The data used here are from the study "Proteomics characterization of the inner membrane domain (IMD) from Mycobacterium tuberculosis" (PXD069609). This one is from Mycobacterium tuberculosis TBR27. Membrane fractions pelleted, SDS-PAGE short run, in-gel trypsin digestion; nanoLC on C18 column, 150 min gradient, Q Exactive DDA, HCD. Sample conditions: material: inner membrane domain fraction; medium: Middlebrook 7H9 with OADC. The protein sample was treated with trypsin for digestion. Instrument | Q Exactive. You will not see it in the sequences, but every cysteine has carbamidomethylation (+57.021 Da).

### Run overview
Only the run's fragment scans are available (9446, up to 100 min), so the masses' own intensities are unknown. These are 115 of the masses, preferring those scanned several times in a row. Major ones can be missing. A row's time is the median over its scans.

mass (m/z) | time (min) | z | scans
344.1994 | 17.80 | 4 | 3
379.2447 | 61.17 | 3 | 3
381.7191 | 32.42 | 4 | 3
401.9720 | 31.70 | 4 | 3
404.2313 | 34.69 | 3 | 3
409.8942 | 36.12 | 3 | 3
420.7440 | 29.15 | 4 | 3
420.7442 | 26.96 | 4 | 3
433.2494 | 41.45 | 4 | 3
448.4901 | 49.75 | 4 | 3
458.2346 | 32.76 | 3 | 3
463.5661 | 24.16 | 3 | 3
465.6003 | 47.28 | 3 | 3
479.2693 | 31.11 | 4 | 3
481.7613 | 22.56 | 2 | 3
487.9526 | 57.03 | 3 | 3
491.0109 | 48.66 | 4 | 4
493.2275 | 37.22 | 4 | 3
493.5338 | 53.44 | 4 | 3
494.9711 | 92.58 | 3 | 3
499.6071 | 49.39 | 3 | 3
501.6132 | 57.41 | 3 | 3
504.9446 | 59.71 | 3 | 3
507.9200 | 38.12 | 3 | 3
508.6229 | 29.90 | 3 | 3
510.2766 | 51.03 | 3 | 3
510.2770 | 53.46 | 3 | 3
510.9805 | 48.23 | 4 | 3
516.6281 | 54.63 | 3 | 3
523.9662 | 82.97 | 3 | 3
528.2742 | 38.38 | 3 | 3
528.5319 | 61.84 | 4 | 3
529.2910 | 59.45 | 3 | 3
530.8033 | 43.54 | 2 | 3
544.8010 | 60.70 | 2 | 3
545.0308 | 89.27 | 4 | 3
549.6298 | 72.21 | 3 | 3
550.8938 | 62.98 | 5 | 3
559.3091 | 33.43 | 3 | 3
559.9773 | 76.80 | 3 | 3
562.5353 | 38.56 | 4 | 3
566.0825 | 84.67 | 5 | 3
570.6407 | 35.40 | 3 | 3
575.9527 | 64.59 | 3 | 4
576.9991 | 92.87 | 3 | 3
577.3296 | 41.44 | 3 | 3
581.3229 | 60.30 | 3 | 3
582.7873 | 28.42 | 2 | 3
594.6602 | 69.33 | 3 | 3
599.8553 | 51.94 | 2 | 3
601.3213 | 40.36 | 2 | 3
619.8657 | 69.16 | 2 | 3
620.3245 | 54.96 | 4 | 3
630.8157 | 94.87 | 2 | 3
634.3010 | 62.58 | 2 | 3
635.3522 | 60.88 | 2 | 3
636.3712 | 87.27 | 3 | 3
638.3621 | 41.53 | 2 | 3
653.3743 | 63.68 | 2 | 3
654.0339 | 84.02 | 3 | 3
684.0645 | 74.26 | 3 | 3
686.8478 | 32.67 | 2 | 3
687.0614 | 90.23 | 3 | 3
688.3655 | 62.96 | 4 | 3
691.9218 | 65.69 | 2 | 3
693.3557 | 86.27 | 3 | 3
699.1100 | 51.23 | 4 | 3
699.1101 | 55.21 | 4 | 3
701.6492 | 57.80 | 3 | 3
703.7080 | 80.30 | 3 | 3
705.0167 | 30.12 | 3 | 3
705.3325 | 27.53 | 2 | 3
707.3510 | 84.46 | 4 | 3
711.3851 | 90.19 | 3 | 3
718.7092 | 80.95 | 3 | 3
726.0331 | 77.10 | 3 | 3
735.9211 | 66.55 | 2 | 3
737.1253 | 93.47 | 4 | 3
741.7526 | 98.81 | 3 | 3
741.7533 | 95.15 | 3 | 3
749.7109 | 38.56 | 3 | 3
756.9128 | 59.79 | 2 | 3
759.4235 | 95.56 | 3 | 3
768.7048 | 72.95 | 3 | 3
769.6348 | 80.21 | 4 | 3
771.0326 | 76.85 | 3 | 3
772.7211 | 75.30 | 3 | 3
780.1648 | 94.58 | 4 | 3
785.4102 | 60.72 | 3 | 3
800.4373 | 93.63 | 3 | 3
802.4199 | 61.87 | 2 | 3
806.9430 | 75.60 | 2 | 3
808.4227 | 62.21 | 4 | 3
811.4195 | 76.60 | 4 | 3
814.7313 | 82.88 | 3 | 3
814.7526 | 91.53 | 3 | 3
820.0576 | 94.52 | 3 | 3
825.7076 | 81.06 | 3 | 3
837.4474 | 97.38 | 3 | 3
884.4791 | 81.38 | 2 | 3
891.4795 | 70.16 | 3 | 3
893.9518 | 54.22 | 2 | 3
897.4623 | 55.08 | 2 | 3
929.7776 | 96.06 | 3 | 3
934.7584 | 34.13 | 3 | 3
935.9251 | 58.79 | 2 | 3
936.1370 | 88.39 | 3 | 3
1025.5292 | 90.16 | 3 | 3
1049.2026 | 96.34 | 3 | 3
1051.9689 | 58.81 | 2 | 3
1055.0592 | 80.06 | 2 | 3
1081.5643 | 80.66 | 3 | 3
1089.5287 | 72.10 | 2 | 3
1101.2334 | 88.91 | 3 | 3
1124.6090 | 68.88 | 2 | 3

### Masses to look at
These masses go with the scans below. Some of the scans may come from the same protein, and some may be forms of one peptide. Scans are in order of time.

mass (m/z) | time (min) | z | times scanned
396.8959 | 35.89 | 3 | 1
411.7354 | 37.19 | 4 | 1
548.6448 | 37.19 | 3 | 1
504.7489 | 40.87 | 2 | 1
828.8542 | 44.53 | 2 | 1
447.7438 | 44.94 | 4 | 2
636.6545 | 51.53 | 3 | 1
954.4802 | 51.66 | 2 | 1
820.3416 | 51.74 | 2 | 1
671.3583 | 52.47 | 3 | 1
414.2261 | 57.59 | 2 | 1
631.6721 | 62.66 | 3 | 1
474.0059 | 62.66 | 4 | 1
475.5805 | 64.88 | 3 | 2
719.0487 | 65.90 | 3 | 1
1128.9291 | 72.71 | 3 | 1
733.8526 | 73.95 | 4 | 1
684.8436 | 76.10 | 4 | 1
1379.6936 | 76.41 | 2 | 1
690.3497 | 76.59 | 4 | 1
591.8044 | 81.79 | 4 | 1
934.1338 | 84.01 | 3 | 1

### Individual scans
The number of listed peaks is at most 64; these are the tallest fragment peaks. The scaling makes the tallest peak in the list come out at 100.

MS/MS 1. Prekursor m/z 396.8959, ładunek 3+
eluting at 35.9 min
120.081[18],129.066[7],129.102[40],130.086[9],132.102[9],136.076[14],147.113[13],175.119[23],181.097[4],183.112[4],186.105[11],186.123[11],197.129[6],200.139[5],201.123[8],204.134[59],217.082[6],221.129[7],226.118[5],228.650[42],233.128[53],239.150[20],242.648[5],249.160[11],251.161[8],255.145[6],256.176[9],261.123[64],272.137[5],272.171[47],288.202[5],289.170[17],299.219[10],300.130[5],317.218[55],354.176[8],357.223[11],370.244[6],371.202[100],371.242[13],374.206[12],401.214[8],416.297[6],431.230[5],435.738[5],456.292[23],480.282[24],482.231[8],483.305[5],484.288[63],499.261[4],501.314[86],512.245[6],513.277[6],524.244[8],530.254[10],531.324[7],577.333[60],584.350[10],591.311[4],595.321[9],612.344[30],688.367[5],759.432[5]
Peak labels: 147.11 y1+ | 204.13 y2+ | 317.22 y3+ | 480.28 y4+ | 577.33 y5+ | 289.17 y5++ | 256.18 b2+ | 371.20 b3+ | 186.11 b3++ | 484.29 b4+ | 242.65 b4++ | 612.34 b5+ | 129.10 y1-H2O+ | 130.09 y1-NH3+ | 186.12 y2-H2O+ | 688.37 y6-NH3+ | 239.15 b2-NH3+ | 120.08 b2-NH3++ | 354.18 b3-NH3+ | 595.32 b5-NH3+ | 513.28 b9-NH3++ | 456.29 a4+ | 584.35 a5+ | 226.12 internal QP | 233.13 internal PY-CO | 261.12 internal PY | 272.14 internal RD | 374.21 internal PYI | 431.23 internal PYIG | 136.08 Y immonium
Candidate sequences:
1. VRDLQPYIGK (firm)

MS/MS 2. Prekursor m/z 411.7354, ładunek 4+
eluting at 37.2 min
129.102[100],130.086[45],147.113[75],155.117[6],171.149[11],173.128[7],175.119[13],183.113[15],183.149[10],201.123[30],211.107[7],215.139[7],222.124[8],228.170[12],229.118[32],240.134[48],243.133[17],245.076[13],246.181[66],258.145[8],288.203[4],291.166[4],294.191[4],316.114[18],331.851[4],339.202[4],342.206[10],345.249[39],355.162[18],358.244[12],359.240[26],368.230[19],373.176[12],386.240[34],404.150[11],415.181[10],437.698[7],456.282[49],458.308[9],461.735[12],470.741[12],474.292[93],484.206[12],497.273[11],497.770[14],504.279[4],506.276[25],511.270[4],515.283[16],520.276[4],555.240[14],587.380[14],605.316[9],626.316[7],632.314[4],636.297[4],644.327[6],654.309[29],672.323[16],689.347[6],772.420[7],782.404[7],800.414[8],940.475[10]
Peak labels: 147.11 y1+ | 246.18 y2+ | 345.25 y3+ | 173.13 y3++ | 474.29 y4+ | 587.38 y5+ | 294.19 y5++ | 258.15 b2+ | 373.18 b3+ | 672.32 b6+ | 800.41 b7+ | 129.10 y1-H2O+ | 130.09 y1-NH3+ | 228.17 y2-H2O+ | 456.28 y4-H2O+ | 240.13 b2-H2O+ | 355.16 b3-H2O+ | 484.21 b4-H2O+ | 555.24 b5-H2O+ | 654.31 b6-H2O+ | 782.40 b7-H2O+ | 940.48 b9-H2O+ | 470.74 b9-H2O++ | 520.28 b10-H2O++ | 644.33 a6+ | 772.42 a7+ | 183.11 internal TV-H2O | 201.12 internal TV | 211.11 internal EV-H2O | 215.14 internal IE-CO | 229.12 internal EV | 243.13 internal IE | 245.08 internal DE | 316.11 internal DEA | 342.21 internal VIE | 386.24 internal VKGT | 415.18 internal DEAV
Candidate sequences:
1. EKDEAVKGTVIEVVK (firm)

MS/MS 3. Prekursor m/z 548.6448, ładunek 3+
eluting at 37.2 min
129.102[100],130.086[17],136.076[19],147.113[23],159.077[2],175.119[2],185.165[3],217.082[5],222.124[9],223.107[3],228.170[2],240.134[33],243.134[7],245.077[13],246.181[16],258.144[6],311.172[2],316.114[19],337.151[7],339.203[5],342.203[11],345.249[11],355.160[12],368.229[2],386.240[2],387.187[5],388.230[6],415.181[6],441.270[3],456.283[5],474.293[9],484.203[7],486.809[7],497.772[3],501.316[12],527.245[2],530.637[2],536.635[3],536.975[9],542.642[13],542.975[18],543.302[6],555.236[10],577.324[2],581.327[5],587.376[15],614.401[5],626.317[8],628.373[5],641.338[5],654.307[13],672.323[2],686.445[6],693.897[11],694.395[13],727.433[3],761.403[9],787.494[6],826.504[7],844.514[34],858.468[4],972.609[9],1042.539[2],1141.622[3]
The same neutral mass as scan 2, at another charge and at about the same time. Shared peaks include that scan's b2+, b6+, y1+, y2+, y3+, y4+ and y5+.
Peak labels: 147.11 y1+ | 246.18 y2+ | 345.25 y3+ | 474.29 y4+ | 587.38 y5+ | 686.45 y6+ | 787.49 y7+ | 844.51 y8+ | 972.61 y9+ | 486.81 y9++ | 693.90 y13++ | 258.14 b2+ | 672.32 b6+ | 129.10 y1-H2O+ | 130.09 y1-NH3+ | 228.17 y2-H2O+ | 456.28 y4-H2O+ | 826.50 y8-H2O+ | 240.13 b2-H2O+ | 355.16 b3-H2O+ | 484.20 b4-H2O+ | 555.24 b5-H2O+ | 654.31 b6-H2O+ | 641.34 b12-H2O++ | 542.64 precursor-H2O+++ | 542.98 precursor-NH3+++ | 159.08 internal GT | 217.08 internal DE-CO | 243.13 internal IE | 245.08 internal DE | 316.11 internal DEA | 342.20 internal VIE | 386.24 internal VKGT | 415.18 internal DEAV | 441.27 internal VIEV | 543.30 precursor-NH3+++ iso1 | 694.40 y13++ iso1
Candidate sequences:
1. EKDEAVKGTVIEVVK (firm)

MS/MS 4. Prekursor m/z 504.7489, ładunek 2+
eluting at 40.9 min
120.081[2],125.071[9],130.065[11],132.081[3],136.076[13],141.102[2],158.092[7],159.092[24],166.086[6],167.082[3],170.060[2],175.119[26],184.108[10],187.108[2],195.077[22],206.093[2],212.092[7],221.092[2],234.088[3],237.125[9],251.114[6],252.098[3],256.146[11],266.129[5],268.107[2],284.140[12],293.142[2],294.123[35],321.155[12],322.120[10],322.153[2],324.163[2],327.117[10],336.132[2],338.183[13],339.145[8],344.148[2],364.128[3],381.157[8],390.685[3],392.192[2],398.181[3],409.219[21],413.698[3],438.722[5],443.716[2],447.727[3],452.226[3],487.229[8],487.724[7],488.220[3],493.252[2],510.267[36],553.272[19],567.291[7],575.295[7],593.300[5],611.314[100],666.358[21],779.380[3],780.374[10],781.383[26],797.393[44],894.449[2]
Peak labels: 175.12 y1+ | 338.18 y2+ | 409.22 y3+ | 510.27 y4+ | 611.31 y5+ | 797.39 y6+ | 894.45 y7+ | 447.73 y7++ | 398.18 b3+ | 158.09 y1-NH3+ | 321.16 y2-NH3+ | 392.19 y3-NH3+ | 593.30 y5-H2O+ | 779.38 y6-H2O+ | 780.37 y6-NH3+ | 390.69 y6-NH3++ | 438.72 y7-H2O++ | 195.08 b2-NH3+ | 381.16 b3-NH3+ | 184.11 a2+ | 256.15 internal PW-CO | 284.14 internal PW | 136.08 Y immonium | 159.09 W immonium | 322.15 y2-NH3+ iso1
Candidate sequences:
1. NPWTTAYR (firm)

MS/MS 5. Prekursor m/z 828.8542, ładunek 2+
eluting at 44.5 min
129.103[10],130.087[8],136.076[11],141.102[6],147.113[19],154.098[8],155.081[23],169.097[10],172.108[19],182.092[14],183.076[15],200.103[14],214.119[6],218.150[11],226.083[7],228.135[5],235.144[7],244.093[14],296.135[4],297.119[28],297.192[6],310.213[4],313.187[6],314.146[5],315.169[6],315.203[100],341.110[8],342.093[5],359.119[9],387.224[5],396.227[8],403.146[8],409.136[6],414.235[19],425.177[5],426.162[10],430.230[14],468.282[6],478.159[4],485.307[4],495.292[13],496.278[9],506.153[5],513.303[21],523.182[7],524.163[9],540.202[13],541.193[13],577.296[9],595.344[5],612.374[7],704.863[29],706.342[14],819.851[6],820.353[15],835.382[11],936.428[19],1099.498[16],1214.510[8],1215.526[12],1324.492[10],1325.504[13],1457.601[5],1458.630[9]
Peak labels: 147.11 y1+ | 218.15 y2+ | 315.20 y3+ | 430.23 y4+ | 577.30 y5+ | 706.34 y6+ | 835.38 y7+ | 936.43 y8+ | 1099.50 y9+ | 1214.51 y10+ | 1457.60 y12+ | 200.10 b2+ | 314.15 b3+ | 129.10 y1-H2O+ | 130.09 y1-NH3+ | 297.19 y3-H2O+ | 182.09 b2-H2O+ | 183.08 b2-NH3+ | 296.14 b3-H2O+ | 297.12 b3-NH3+ | 425.18 b4-H2O+ | 426.16 b4-NH3+ | 540.20 b5-H2O+ | 541.19 b5-NH3+ | 1324.49 b11-H2O+ | 172.11 a2+ | 819.85 precursor-H2O++ | 820.35 precursor-NH3++ | 141.10 internal PA-CO | 169.10 internal PA | 226.08 internal NE-H2O | 244.09 internal NE | 341.11 internal NED-H2O | 359.12 internal NED | 136.08 Y immonium | 1325.50 b11-H2O+ iso1
Candidate sequences:
1. QANEDYTEEFDPAK (firm)

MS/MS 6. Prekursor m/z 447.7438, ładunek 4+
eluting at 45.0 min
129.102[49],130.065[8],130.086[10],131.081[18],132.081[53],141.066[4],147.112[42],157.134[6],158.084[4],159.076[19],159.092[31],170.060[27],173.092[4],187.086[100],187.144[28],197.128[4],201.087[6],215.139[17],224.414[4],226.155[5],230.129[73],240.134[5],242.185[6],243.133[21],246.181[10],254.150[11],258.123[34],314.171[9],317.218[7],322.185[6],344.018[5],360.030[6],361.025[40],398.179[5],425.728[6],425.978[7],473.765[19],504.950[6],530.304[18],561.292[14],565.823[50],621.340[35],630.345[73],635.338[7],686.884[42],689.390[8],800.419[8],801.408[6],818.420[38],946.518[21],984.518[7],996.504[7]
Peak labels: 147.11 y1+ | 246.18 y2+ | 317.22 y3+ | 561.29 y5+ | 818.42 y7+ | 946.52 y8+ | 473.77 y8++ | 530.30 y9++ | 565.82 y10++ | 630.35 y11++ | 686.88 y12++ | 258.12 b2+ | 129.10 y1-H2O+ | 130.09 y1-NH3+ | 800.42 y7-H2O+ | 621.34 y11-H2O++ | 398.18 b4-H2O+ | 230.13 a2+ | 131.08 internal GT-CO | 141.07 internal GT-H2O | 159.08 internal GT | 173.09 internal EA-CO | 187.14 internal TI-CO | 197.13 internal TI-H2O | 201.09 internal EA | 215.14 internal TI | 242.19 internal LK | 243.13 internal IE | 314.17 internal IEA | 159.09 W immonium
Candidate sequences:
1. AWGTIEALKEKDEAVK (firm)

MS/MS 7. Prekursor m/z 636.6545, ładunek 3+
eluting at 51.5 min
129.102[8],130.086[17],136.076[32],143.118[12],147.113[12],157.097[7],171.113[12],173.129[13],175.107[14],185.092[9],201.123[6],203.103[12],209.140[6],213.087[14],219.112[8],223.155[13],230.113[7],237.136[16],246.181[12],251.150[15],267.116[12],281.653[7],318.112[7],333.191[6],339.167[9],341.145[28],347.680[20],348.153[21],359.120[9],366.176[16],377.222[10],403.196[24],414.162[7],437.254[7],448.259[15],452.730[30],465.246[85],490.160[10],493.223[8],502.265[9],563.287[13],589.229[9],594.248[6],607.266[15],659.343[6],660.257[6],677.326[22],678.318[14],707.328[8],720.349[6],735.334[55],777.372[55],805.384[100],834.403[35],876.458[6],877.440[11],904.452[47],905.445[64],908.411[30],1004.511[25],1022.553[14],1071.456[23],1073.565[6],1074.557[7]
Peak labels: 147.11 y1+ | 246.18 y2+ | 377.22 y3+ | 448.26 y4+ | 563.29 y5+ | 678.32 y6+ | 735.33 y7+ | 834.40 y8+ | 905.45 y9+ | 1004.51 y10+ | 237.14 b2+ | 366.18 b3+ | 465.25 b4+ | 281.65 b5++ | 677.33 b6+ | 339.17 b6++ | 805.38 b7+ | 403.20 b7++ | 904.45 b8+ | 452.73 b8++ | 502.27 b9++ | 1074.56 b10+ | 129.10 y1-H2O+ | 130.09 y1-NH3+ | 877.44 y17-NH3++ | 209.14 a2+ | 437.25 a4+ | 876.46 a8+ | 143.12 internal VA-CO | 157.10 internal VG | 171.11 internal VA | 185.09 internal PD-CO | 213.09 internal PD | 318.11 internal DAM | 341.15 internal PDQ | 359.12 internal GDDA
Candidate sequences:
1. HVEVPDQVVAVGDDAMVK (firm)
Probable second peptide in the scan: TTYMGINCWK, 2+, precursor 637.29. Ions: 203.10 b2+ | 333.19 y2+ | 493.22 y3+ | 607.27 y4+ | 720.35 y5+ | 777.37 y6+ | 908.41 y7+

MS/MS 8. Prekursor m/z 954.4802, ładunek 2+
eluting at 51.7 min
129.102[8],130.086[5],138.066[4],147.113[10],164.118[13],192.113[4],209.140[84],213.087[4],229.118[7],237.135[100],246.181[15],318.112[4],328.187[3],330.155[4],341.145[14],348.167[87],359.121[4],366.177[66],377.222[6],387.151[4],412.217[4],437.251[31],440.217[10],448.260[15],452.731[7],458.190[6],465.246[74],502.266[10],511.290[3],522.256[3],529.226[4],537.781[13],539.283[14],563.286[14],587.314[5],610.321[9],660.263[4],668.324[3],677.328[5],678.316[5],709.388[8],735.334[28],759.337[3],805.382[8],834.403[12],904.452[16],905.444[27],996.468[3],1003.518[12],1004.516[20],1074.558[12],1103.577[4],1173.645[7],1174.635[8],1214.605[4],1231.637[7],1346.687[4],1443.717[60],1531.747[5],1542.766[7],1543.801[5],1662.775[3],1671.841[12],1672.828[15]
Same neutral mass as scan 7, in a different charge state and at about the same time. The peaks in common include scan 7's y3+, y4+, y5+, y6+, y7+, y8+, y9+ and y10+.
Peak labels: 147.11 y1+ | 246.18 y2+ | 377.22 y3+ | 448.26 y4+ | 563.29 y5+ | 678.32 y6+ | 735.33 y7+ | 834.40 y8+ | 905.44 y9+ | 1004.52 y10+ | 1103.58 y11+ | 1231.64 y12+ | 1443.72 y14+ | 1542.77 y15+ | 1671.84 y16+ | 237.14 b2+ | 366.18 b3+ | 465.25 b4+ | 677.33 b6+ | 805.38 b7+ | 904.45 b8+ | 1003.52 b9+ | 502.27 b9++ | 1074.56 b10+ | 537.78 b10++ | 587.31 b11++ | 1531.75 b15+ | 1662.78 b16+ | 129.10 y1-H2O+ | 130.09 y1-NH3+ | 1214.61 y12-NH3+ | 348.17 b3-H2O+ | 209.14 a2+ | 437.25 a4+ | 213.09 internal PD | 229.12 internal VE | 318.11 internal DAM | 328.19 internal VEV | 341.15 internal PDQ | 359.12 internal GDDA | 387.15 internal VGDD | 440.22 internal VPDQ | 539.28 internal PDQVV | 610.32 internal PDQVVA | 1672.83 y16+ iso1
Candidate sequences:
1. HVEVPDQVVAVGDDAMVK (firm)

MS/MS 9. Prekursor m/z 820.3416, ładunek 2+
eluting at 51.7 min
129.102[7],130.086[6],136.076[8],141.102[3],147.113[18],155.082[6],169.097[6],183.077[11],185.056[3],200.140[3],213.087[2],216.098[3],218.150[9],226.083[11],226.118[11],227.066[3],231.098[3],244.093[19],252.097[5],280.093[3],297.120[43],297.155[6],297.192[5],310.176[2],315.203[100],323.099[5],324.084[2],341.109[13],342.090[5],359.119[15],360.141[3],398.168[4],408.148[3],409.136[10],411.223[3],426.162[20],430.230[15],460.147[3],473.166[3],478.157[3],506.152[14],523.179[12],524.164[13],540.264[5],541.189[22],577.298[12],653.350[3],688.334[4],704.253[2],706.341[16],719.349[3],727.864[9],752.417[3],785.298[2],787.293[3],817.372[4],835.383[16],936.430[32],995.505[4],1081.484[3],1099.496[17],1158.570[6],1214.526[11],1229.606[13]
Compared with scan 5, the neutral mass is about 17.03 Da lighter. Recurring here: that scan's y3+, y4+, y5+, y6+, y7+, y8+, y9+ and y10+. Shifted by that mass: scan 5's b2+ to 183.08, b3+ to 297.12.
Peak labels: 147.11 y1+ | 218.15 y2+ | 315.20 y3+ | 430.23 y4+ | 577.30 y5+ | 706.34 y6+ | 835.38 y7+ | 936.43 y8+ | 1099.50 y9+ | 1214.53 y10+ | 183.08 b2+ | 297.12 b3+ | 426.16 b4+ | 541.19 b5+ | 704.25 b6+ | 129.10 y1-H2O+ | 130.09 y1-NH3+ | 200.14 y2-H2O+ | 297.19 y3-H2O+ | 688.33 y6-H2O+ | 817.37 y7-H2O+ | 1081.48 y9-H2O+ | 280.09 b3-NH3+ | 408.15 b4-H2O+ | 409.14 b4-NH3+ | 523.18 b5-H2O+ | 524.16 b5-NH3+ | 787.29 b7-H2O+ | 155.08 a2+ | 398.17 a4+ | 141.10 internal PA-CO | 169.10 internal PA | 213.09 internal DP | 216.10 internal NE-CO | 226.08 internal NE-H2O | 231.10 internal TE | 244.09 internal NE | 341.11 internal NED-H2O | 359.12 internal NED | 360.14 internal TEE | 136.08 Y immonium
Candidate sequences:
1. [-17.0265]-QANEDYTEEFDPAK (firm)

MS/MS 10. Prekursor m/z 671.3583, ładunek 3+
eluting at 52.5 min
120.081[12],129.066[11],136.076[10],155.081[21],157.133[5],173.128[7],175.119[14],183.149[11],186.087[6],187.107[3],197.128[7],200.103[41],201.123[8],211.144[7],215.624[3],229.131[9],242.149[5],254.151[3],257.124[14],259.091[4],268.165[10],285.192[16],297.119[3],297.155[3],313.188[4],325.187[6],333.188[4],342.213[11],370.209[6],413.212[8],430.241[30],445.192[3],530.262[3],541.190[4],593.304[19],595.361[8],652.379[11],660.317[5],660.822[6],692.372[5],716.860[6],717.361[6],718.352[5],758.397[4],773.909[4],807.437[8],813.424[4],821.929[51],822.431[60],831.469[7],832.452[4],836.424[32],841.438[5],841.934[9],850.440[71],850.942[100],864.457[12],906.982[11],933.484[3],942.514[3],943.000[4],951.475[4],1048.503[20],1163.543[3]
Peak labels: 175.12 y1+ | 333.19 y3+ | 430.24 y4+ | 215.62 y4++ | 593.30 y5+ | 297.16 y5++ | 692.37 y6+ | 836.42 y8+ | 1048.50 y10+ | 660.32 y12++ | 716.86 y13++ | 821.93 y15++ | 850.44 y16++ | 906.98 y17++ | 129.07 b2+ | 200.10 b3+ | 313.19 b4+ | 370.21 b5+ | 229.13 y2-NH3+ | 413.21 y4-NH3+ | 813.42 y15-NH3++ | 841.44 y16-H2O++ | 841.93 y16-NH3++ | 285.19 a4+ | 342.21 a5+ | 155.08 internal GP | 183.15 internal PL-CO | 187.11 internal SV | 211.14 internal PL | 242.15 internal GAL | 268.17 internal LGP | 595.36 internal PLIRD | 136.08 Y immonium | 660.82 y12++ iso1 | 717.36 y13++ iso1 | 822.43 y15++ iso1 | 850.94 y16++ iso1
Candidate sequences:
1. AGALGPLIRDPDGSVYPSAR (firm)

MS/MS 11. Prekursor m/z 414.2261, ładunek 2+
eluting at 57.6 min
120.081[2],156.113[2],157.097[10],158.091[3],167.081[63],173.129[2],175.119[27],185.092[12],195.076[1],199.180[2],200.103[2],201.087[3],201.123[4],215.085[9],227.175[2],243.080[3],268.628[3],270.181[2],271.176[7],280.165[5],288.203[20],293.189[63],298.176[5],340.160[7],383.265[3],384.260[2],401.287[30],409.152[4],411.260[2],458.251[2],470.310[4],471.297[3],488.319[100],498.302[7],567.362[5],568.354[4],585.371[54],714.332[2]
Peak labels: 175.12 y1+ | 288.20 y2+ | 401.29 y3+ | 488.32 y4+ | 585.37 y5+ | 293.19 y5++ | 243.08 b2+ | 158.09 y1-NH3+ | 271.18 y2-NH3+ | 384.26 y3-NH3+ | 470.31 y4-H2O+ | 471.30 y4-NH3+ | 567.36 y5-H2O+ | 409.15 b4-H2O+ | 215.09 a2+ | 157.10 internal PS-CO | 167.08 internal PS-H2O | 173.13 internal SL-CO | 185.09 internal PS | 199.18 internal LI-CO | 201.12 internal SL | 227.18 internal LI | 280.17 internal PSL-H2O | 298.18 internal PSL | 411.26 internal PSLI
Candidate sequences:
1. [-17.0265]-QMPSLIR (firm)

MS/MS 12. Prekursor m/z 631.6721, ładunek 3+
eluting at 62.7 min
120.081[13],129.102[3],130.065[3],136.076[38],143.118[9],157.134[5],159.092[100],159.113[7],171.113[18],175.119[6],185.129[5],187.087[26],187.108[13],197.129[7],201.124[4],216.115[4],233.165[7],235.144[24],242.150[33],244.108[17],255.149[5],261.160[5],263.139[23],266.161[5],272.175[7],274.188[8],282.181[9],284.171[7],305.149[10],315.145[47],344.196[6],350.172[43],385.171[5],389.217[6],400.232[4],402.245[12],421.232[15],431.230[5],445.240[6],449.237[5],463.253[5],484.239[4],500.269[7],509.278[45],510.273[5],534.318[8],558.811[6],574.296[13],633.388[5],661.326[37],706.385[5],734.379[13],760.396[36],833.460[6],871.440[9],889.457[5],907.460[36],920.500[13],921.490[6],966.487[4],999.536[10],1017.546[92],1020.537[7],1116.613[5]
Peak labels: 284.17 y2+ | 421.23 y3+ | 534.32 y4+ | 633.39 y5+ | 833.46 y7+ | 920.50 y8+ | 1017.55 y9+ | 509.28 y9++ | 1116.61 y10+ | 558.81 y10++ | 315.15 b3+ | 129.10 y1-H2O+ | 266.16 y2-H2O+ | 999.54 y9-H2O+ | 500.27 y9-H2O++ | 159.11 internal SV-CO | 187.11 internal SV | 197.13 internal VP | 201.12 internal LS | 216.12 internal GW-CO | 235.14 internal VY-CO | 244.11 internal GW | 263.14 internal VY | 350.17 internal SVY | 385.17 internal PSAE | 449.24 internal SVYV | 463.25 internal LSVY | 484.24 internal PSAEV | 136.08 Y immonium | 159.09 W immonium | 921.49 y8+ iso1
Candidate sequences:
1. AGWLSVYVPSAEVLHHK (firm)

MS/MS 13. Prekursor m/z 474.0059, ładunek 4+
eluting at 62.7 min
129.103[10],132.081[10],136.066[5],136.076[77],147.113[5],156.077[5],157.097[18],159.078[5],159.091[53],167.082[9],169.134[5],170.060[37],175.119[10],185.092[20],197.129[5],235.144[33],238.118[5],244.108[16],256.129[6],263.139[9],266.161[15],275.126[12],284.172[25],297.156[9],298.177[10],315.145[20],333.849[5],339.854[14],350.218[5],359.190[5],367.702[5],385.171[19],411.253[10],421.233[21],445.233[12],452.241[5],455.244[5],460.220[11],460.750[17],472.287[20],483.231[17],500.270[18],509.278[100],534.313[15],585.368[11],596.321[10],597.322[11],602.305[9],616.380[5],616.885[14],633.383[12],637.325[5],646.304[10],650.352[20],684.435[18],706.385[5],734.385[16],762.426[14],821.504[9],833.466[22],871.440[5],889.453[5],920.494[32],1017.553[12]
Same neutral mass as scan 12, in a different charge state and at about the same time. Recurring here: scan 12's y2+, y3+, y4+, y5+, y7+, y8+, y9+ and y9++.
Peak labels: 147.11 y1+ | 284.17 y2+ | 421.23 y3+ | 534.31 y4+ | 633.38 y5+ | 762.43 y6+ | 833.47 y7+ | 920.49 y8+ | 460.75 y8++ | 1017.55 y9+ | 509.28 y9++ | 339.85 y9+++ | 315.15 b3+ | 129.10 y1-H2O+ | 266.16 y2-H2O+ | 452.24 y8-NH3++ | 500.27 y9-H2O++ | 596.32 b6-H2O+ | 157.10 internal PS-CO | 159.08 internal SA | 167.08 internal PS-H2O | 169.13 internal VP-CO | 185.09 internal PS | 197.13 internal VP | 235.14 internal VY-CO | 238.12 internal PSA-H2O | 244.11 internal GW | 256.13 internal PSA | 263.14 internal VY | 275.13 internal HH | 350.22 internal VLH | 385.17 internal PSAE | 597.32 internal PSAEVL | 136.08 Y immonium | 159.09 W immonium
Candidate sequences:
1. AGWLSVYVPSAEVLHHK (firm)
Probable second peptide in the scan: WPVTLHVLPTVR, 3+, precursor 473.28. Ions: 175.12 y1+ | 472.29 y4+ | 585.37 y5+ | 684.44 y6+ | 821.50 y7+

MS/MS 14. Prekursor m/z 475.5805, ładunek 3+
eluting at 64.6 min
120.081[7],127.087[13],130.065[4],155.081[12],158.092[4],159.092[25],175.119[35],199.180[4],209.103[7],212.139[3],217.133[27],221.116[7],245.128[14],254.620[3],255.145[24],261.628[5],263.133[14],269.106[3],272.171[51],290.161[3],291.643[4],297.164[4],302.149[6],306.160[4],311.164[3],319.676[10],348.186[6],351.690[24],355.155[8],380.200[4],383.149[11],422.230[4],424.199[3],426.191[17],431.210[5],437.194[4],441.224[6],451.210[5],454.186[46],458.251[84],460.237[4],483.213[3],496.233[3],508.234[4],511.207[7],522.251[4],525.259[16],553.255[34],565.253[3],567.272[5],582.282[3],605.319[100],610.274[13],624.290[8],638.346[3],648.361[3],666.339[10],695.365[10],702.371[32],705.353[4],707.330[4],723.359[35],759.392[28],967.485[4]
Peak labels: 175.12 y1+ | 272.17 y2+ | 458.25 y3+ | 605.32 y4+ | 702.37 y5+ | 351.69 y5++ | 759.39 y6+ | 380.20 y6++ | 383.15 b4+ | 454.19 b5+ | 553.26 b6+ | 666.34 b7+ | 723.36 b8+ | 967.49 b10+ | 158.09 y1-NH3+ | 255.15 y2-NH3+ | 441.22 y3-NH3+ | 221.12 y3-NH3++ | 705.35 b8-H2O+ | 355.16 a4+ | 426.19 a5+ | 525.26 a6+ | 638.35 a7+ | 695.37 a8+ | 127.09 internal GP-CO | 155.08 internal GP | 209.10 internal HA | 217.13 internal PF-CO | 245.13 internal PF | 269.11 internal MH | 302.15 internal GPF | 431.21 internal PFW | 120.08 F immonium | 159.09 W immonium
Candidate sequences:
1. GGMHAVLGPFWPR (firm)

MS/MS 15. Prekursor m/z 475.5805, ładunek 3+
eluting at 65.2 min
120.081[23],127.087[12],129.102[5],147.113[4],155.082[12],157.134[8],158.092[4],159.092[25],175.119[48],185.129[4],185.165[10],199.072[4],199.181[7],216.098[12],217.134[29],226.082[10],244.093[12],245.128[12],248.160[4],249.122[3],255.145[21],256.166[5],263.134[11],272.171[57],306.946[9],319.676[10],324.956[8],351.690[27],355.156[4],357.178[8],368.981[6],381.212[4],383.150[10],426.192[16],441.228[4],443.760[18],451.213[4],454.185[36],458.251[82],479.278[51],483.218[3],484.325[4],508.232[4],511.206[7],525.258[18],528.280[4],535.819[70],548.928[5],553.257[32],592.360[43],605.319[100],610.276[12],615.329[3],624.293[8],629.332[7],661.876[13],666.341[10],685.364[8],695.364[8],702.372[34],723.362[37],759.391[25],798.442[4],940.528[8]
The same precursor as scan 14. The peaks in common include scan 14's b8+, y1+, y2+, y3+, y4+, y5+, y5++ and y6+.
Peak labels: 175.12 y1+ | 272.17 y2+ | 458.25 y3+ | 605.32 y4+ | 702.37 y5+ | 351.69 y5++ | 759.39 y6+ | 383.15 b4+ | 454.19 b5+ | 553.26 b6+ | 666.34 b7+ | 723.36 b8+ | 158.09 y1-NH3+ | 255.15 y2-NH3+ | 441.23 y3-NH3+ | 355.16 a4+ | 426.19 a5+ | 525.26 a6+ | 695.36 a8+ | 127.09 internal GP-CO | 155.08 internal GP | 217.13 internal PF-CO | 245.13 internal PF | 120.08 F immonium | 159.09 W immonium
Candidate sequences:
1. GGMHAVLGPFWPR (firm)

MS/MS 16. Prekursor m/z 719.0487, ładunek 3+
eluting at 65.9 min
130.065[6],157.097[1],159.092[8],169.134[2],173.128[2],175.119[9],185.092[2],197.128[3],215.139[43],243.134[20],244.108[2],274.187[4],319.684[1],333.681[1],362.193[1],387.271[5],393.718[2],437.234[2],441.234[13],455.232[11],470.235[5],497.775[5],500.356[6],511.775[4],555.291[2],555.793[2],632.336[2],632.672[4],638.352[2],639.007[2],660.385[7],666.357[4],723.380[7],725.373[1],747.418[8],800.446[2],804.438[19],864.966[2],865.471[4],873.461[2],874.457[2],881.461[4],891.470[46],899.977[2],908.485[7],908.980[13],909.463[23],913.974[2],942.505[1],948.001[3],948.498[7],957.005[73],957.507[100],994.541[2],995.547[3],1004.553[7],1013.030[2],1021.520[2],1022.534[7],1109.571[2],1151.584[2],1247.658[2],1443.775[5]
Peak labels: 175.12 y1+ | 274.19 y2+ | 387.27 y3+ | 500.36 y4+ | 660.39 y5+ | 747.42 y6+ | 804.44 y7+ | 891.47 y8+ | 1004.55 y9+ | 1247.66 y11+ | 1443.78 y13+ | 800.45 y14++ | 864.97 y15++ | 957.01 y17++ | 1021.52 y18++ | 243.13 b2+ | 908.49 b8+ | 1151.58 b10+ | 393.72 y7-H2O++ | 873.46 y8-H2O+ | 437.23 y8-H2O++ | 948.00 y17-H2O++ | 215.14 a2+ | 157.10 internal VG | 169.13 internal PV-CO | 185.09 internal PS | 197.13 internal PV | 244.11 internal GW | 470.24 internal PSER | 666.36 internal PSERPV | 159.09 W immonium | 874.46 y8-H2O+ iso1 | 948.50 y17-H2O++ iso1 | 957.51 y17++ iso1
Candidate sequences:
1. LEPSERPVGWLSGSCLLVR (firm)

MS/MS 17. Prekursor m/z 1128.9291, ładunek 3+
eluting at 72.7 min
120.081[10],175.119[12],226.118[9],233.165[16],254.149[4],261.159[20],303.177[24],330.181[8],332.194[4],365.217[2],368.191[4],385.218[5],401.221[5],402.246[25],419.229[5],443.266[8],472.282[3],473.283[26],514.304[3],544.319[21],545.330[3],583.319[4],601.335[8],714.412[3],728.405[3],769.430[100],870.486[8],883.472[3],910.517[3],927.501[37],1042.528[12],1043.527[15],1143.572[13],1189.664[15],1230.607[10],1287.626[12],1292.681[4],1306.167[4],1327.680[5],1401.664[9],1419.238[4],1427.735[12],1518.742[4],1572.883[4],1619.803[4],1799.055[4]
Peak labels: 175.12 y1+ | 303.18 y2+ | 402.25 y3+ | 473.28 y4+ | 544.32 y5+ | 769.43 y7+ | 385.22 y7++ | 870.49 y8+ | 927.50 y9+ | 1042.53 y10+ | 1143.57 y11+ | 1230.61 y12+ | 1287.63 y13+ | 1401.66 y14+ | 261.16 b2+ | 332.19 b3+ | 419.23 b4+ | 1189.66 b11+ | 401.22 b4-H2O+ | 514.30 b5-H2O+ | 601.34 b6-H2O+ | 714.41 b7-H2O+ | 233.17 a2+ | 226.12 internal PQ | 368.19 internal PQAA | 120.08 F immonium | 545.33 y5+ iso1 | 1043.53 y10+ iso1
Candidate sequences:
1. FLASLSLATERPVSVLLADNGSTDGTPQAAVQR (firm)

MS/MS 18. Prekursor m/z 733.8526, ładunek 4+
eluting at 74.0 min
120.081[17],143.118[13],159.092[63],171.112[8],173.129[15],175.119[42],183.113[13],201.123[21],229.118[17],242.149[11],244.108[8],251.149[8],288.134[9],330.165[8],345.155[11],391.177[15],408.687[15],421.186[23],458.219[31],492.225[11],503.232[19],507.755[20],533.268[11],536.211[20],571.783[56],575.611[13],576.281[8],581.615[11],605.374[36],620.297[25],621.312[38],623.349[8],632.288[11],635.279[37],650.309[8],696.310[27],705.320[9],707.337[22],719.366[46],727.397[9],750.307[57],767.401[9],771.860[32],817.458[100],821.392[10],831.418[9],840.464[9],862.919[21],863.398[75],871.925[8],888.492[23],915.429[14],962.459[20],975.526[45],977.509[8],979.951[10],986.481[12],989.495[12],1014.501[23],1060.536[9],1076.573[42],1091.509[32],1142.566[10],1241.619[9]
Peak labels: 175.12 y1+ | 421.19 y3+ | 536.21 y4+ | 635.28 y5+ | 750.31 y6+ | 863.40 y7+ | 962.46 y8+ | 1091.51 y9+ | 251.15 b2+ | 503.23 b4+ | 408.69 b7++ | 915.43 b8+ | 458.22 b8++ | 1014.50 b9+ | 507.76 b9++ | 1142.57 b10+ | 571.78 b10++ | 1241.62 b11+ | 621.31 b11++ | 707.34 b13++ | 771.86 b14++ | 821.39 b15++ | 871.93 b16++ | 581.62 b16+++ | 862.92 b16-H2O++ | 173.13 internal VT-CO | 183.11 internal VT-H2O | 201.12 internal VT | 229.12 internal ID | 330.17 internal EVT
Candidate sequences:
1. HIDHPSEVVQVGDEVTVEVLDVDMDR (firm)

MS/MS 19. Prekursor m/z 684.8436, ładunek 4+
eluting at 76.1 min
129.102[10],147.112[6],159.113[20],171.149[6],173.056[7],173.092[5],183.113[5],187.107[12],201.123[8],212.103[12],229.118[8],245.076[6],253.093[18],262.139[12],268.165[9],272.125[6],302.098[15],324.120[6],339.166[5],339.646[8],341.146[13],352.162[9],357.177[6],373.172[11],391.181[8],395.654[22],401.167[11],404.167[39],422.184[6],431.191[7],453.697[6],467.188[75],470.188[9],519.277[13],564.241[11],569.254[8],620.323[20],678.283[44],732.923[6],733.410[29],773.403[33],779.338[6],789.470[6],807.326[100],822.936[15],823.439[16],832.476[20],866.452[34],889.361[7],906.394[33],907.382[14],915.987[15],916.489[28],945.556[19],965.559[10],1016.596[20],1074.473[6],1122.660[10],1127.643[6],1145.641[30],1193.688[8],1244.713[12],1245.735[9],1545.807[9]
Peak labels: 147.11 y1+ | 262.14 y2+ | 391.18 y3+ | 519.28 y4+ | 620.32 y5+ | 733.41 y6+ | 832.48 y7+ | 945.56 y8+ | 1016.60 y9+ | 1145.64 y10+ | 1244.71 y11+ | 1545.81 y14+ | 773.40 y14++ | 822.94 y15++ | 866.45 y16++ | 915.99 y17++ | 253.09 b2+ | 352.16 b3+ | 467.19 b4+ | 564.24 b5+ | 678.28 b6+ | 339.65 b6++ | 807.33 b7+ | 404.17 b7++ | 906.39 b8+ | 453.70 b8++ | 129.10 y1-H2O+ | 373.17 y3-H2O+ | 395.65 b7-NH3++ | 889.36 b8-NH3+ | 1074.47 b10-H2O+ | 779.34 a7+ | 159.11 internal VS-CO | 173.06 internal GD | 187.11 internal VS | 201.12 internal EV-CO | 212.10 internal PN | 229.12 internal EV | 245.08 internal DE | 272.13 internal VGD | 302.10 internal GDE | 341.15 internal PNE | 401.17 internal VGDE | 823.44 y15++ iso1 | 916.49 y17++ iso1 | 1245.74 y11+ iso1
Candidate sequences:
1. HDVDPNEVVSVGDEVEALVLTKEDK (firm)

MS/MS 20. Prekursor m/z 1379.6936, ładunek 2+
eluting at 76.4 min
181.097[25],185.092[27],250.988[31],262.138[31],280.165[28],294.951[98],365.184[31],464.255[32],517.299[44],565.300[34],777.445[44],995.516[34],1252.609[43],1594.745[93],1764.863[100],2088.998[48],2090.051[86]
Peak labels: 262.14 y2+ | 517.30 y5+ | 777.45 y7+ | 1252.61 y12+ | 1594.75 y15+ | 1764.86 y17+ | 2089.00 y20+ | 185.09 b2+ | 365.18 b4-H2O+ | 464.26 b5-H2O+ | 565.30 b6-H2O+
Candidate sequences:
1. PSPTVTSPQVAVNDIGSSEDFLAAIDK (good)

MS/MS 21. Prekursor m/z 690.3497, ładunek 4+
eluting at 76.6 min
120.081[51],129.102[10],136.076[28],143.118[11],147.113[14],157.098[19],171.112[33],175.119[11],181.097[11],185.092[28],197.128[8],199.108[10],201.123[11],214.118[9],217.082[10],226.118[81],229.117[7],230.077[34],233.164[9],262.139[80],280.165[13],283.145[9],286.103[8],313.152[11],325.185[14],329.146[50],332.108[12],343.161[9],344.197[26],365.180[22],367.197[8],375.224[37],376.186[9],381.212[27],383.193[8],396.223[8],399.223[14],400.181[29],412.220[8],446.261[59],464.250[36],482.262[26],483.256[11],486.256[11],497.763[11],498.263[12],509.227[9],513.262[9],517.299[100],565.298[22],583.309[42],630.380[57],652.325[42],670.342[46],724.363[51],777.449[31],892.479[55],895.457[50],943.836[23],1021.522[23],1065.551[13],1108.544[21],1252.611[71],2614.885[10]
Same neutral mass as scan 20, at another charge and at about the same time. The peaks in common include scan 20's b2+, y2+, y5+, y7+ and y12+.
Peak labels: 147.11 y1+ | 262.14 y2+ | 375.22 y3+ | 446.26 y4+ | 517.30 y5+ | 630.38 y6+ | 777.45 y7+ | 892.48 y8+ | 1021.52 y9+ | 1108.54 y10+ | 1252.61 y12+ | 185.09 b2+ | 383.19 b4+ | 482.26 b5+ | 583.31 b6+ | 670.34 b7+ | 895.46 b9+ | 1065.55 b11+ | 129.10 y1-H2O+ | 365.18 b4-H2O+ | 464.25 b5-H2O+ | 565.30 b6-H2O+ | 652.33 b7-H2O+ | 157.10 a2+ | 143.12 internal VA-CO | 171.11 internal VA | 181.10 internal PT-H2O | 199.11 internal PT | 201.12 internal TV | 214.12 internal VN | 217.08 internal SE | 226.12 internal PQ | 229.12 internal DI | 230.08 internal ND | 313.15 internal SPQ | 325.19 internal PQV | 329.15 internal VND | 332.11 internal SED | 343.16 internal NDI | 376.19 internal DFL | 396.22 internal PQVA | 399.22 internal PTVT | 400.18 internal AVND | 412.22 internal SPQV | 486.26 internal PTVTS | 120.08 F immonium
Candidate sequences:
1. PSPTVTSPQVAVNDIGSSEDFLAAIDK (firm)

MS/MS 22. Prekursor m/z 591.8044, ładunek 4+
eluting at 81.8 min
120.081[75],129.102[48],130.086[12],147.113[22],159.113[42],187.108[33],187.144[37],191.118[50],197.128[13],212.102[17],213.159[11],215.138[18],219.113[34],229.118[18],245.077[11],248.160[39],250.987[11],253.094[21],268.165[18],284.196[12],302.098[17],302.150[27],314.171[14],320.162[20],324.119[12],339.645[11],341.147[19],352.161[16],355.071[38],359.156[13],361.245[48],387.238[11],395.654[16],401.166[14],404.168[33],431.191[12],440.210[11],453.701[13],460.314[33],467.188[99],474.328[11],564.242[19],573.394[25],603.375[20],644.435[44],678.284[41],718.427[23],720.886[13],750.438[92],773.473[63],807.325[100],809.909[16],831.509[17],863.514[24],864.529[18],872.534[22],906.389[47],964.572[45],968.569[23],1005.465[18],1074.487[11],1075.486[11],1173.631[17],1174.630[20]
Against scan 19, the neutral mass is about 372.16 Da lighter. The peaks in common include that scan's b5+, b6+, b6++, b7+, b7++, b8+, b8++ and y1+. Moved by the same mass: that scan's y5+ to 248.16 (y2+ here), y6+ to 361.25 (y3+ here), y7+ to 460.31 (y4+ here), y8+ to 573.39 (y5+ here), y9+ to 644.44 (y6+ here).
Peak labels: 147.11 y1+ | 248.16 y2+ | 361.25 y3+ | 460.31 y4+ | 573.39 y5+ | 644.44 y6+ | 773.47 y7+ | 387.24 y7++ | 872.53 y8+ | 1173.63 y11+ | 253.09 b2+ | 352.16 b3+ | 467.19 b4+ | 564.24 b5+ | 678.28 b6+ | 339.65 b6++ | 807.33 b7+ | 404.17 b7++ | 906.39 b8+ | 453.70 b8++ | 1005.47 b9+ | 129.10 y1-H2O+ | 130.09 y1-NH3+ | 720.89 y14-H2O++ | 395.65 b7-NH3++ | 1074.49 b10-H2O+ | 1075.49 b10-NH3+ | 159.11 internal VS-CO | 187.11 internal VS | 187.14 internal LT-CO | 197.13 internal LT-H2O | 212.10 internal PN | 213.16 internal LV | 215.14 internal LT | 229.12 internal EV | 245.08 internal DE | 284.20 internal ALV | 302.10 internal GDE | 314.17 internal EAL | 341.15 internal PNE | 359.16 internal SVGD | 401.17 internal VGDE | 440.21 internal PNEV | 1174.63 y11+ iso1
Candidate sequences:
1. HDVDPNEVVSVGDEVEALVLTK (firm)

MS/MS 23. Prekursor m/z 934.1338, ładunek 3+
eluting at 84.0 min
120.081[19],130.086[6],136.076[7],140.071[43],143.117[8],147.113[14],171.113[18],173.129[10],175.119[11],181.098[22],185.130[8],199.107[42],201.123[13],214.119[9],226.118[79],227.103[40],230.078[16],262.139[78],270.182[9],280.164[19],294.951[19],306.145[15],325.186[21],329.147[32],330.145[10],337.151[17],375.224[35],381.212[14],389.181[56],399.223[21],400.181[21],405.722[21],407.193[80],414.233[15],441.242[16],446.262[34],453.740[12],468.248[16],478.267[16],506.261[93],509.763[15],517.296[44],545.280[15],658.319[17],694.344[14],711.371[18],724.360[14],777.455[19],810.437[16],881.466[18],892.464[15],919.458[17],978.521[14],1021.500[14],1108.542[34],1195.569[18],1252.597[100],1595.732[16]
Compared with scan 20, this peptide measures about 42.01 Da heavier. Shared peaks include scan 20's y2+, y5+, y7+ and y12+. Shifted by that mass: that scan's b2+ to 227.10.
Peak labels: 147.11 y1+ | 262.14 y2+ | 375.22 y3+ | 446.26 y4+ | 517.30 y5+ | 777.46 y7+ | 892.46 y8+ | 1021.50 y9+ | 1108.54 y10+ | 1195.57 y11+ | 1252.60 y12+ | 140.07 b1+ | 227.10 b2+ | 130.09 y1-NH3+ | 306.15 b3-H2O+ | 407.19 b4-H2O+ | 506.26 b5-H2O+ | 694.34 b7-H2O+ | 919.46 b9-H2O+ | 199.11 a2+ | 143.12 internal VA-CO | 171.11 internal VA | 173.13 internal TV-CO | 185.13 internal LA | 201.12 internal TV | 214.12 internal VN | 226.12 internal PQ | 230.08 internal ND | 270.18 internal VAV | 325.19 internal PQV | 329.15 internal VND | 399.22 internal PTVT | 400.18 internal AVND | 120.08 F immonium | 330.15 internal VND iso1
Candidate sequences:
1. [+42.0106]-PSPTVTSPQVAVNDIGSSEDFLAAIDK (firm)

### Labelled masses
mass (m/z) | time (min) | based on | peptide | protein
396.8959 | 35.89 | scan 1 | VRDLQPYIGK | rpsA
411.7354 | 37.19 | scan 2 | EKDEAVKGTVIEVVK | rpsA
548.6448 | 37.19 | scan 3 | EKDEAVKGTVIEVVK | rpsA
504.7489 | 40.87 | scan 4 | NPWTTAYR | wbbL
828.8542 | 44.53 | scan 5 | QANEDYTEEFDPAK | rpsA
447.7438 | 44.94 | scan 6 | AWGTIEALKEKDEAVK | rpsA
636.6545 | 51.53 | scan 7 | HVEVPDQVVAVGDDAMVK | rpsA
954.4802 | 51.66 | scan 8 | HVEVPDQVVAVGDDAMVK | rpsA
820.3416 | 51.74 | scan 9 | [-17.0265]-QANEDYTEEFDPAK | rpsA
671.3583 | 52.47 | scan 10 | AGALGPLIRDPDGSVYPSAR | wbbL
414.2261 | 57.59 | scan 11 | [-17.0265]-QMPSLIR | wbbL
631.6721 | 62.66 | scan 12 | AGWLSVYVPSAEVLHHK | wbbL
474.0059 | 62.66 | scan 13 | AGWLSVYVPSAEVLHHK | wbbL
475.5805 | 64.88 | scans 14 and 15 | GGMHAVLGPFWPR | wbbL
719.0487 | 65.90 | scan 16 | LEPSERPVGWLSGSCLLVR | wbbL
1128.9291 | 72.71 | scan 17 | FLASLSLATERPVSVLLADNGSTDGTPQAAVQR | wbbL
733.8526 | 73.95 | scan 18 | HIDHPSEVVQVGDEVTVEVLDVDMDR | rpsA
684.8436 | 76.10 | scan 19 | HDVDPNEVVSVGDEVEALVLTKEDK | rpsA
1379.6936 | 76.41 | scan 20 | PSPTVTSPQVAVNDIGSSEDFLAAIDK | rpsA
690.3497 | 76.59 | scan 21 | PSPTVTSPQVAVNDIGSSEDFLAAIDK | rpsA
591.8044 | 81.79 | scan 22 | HDVDPNEVVSVGDEVEALVLTK | rpsA
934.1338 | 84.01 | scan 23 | [+42.0106]-PSPTVTSPQVAVNDIGSSEDFLAAIDK | rpsA

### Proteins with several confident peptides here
- Scans 1, 2, 3, 5, 6, 7, 8, 9, 18, 19, 20, 21, 22 and 23: 9 peptides of Small ribosomal subunit protein bS1 (rpsA, P9WH43). These scans cover residues 2-28, 72-96, 112-135, 158-167, 244-269, 330-347 and 364-377 of its 481 residues.
- Scans 4, 10, 11, 12, 13, 14, 15, 16 and 17: 7 peptides of N-acetylglucosaminyl-diphospho-decaprenol L-rhamnosyltransferase (wbbL, P9WMY3). These scans cover residues 21-53, 122-169, 173-191 and 221-237 of its 307 residues.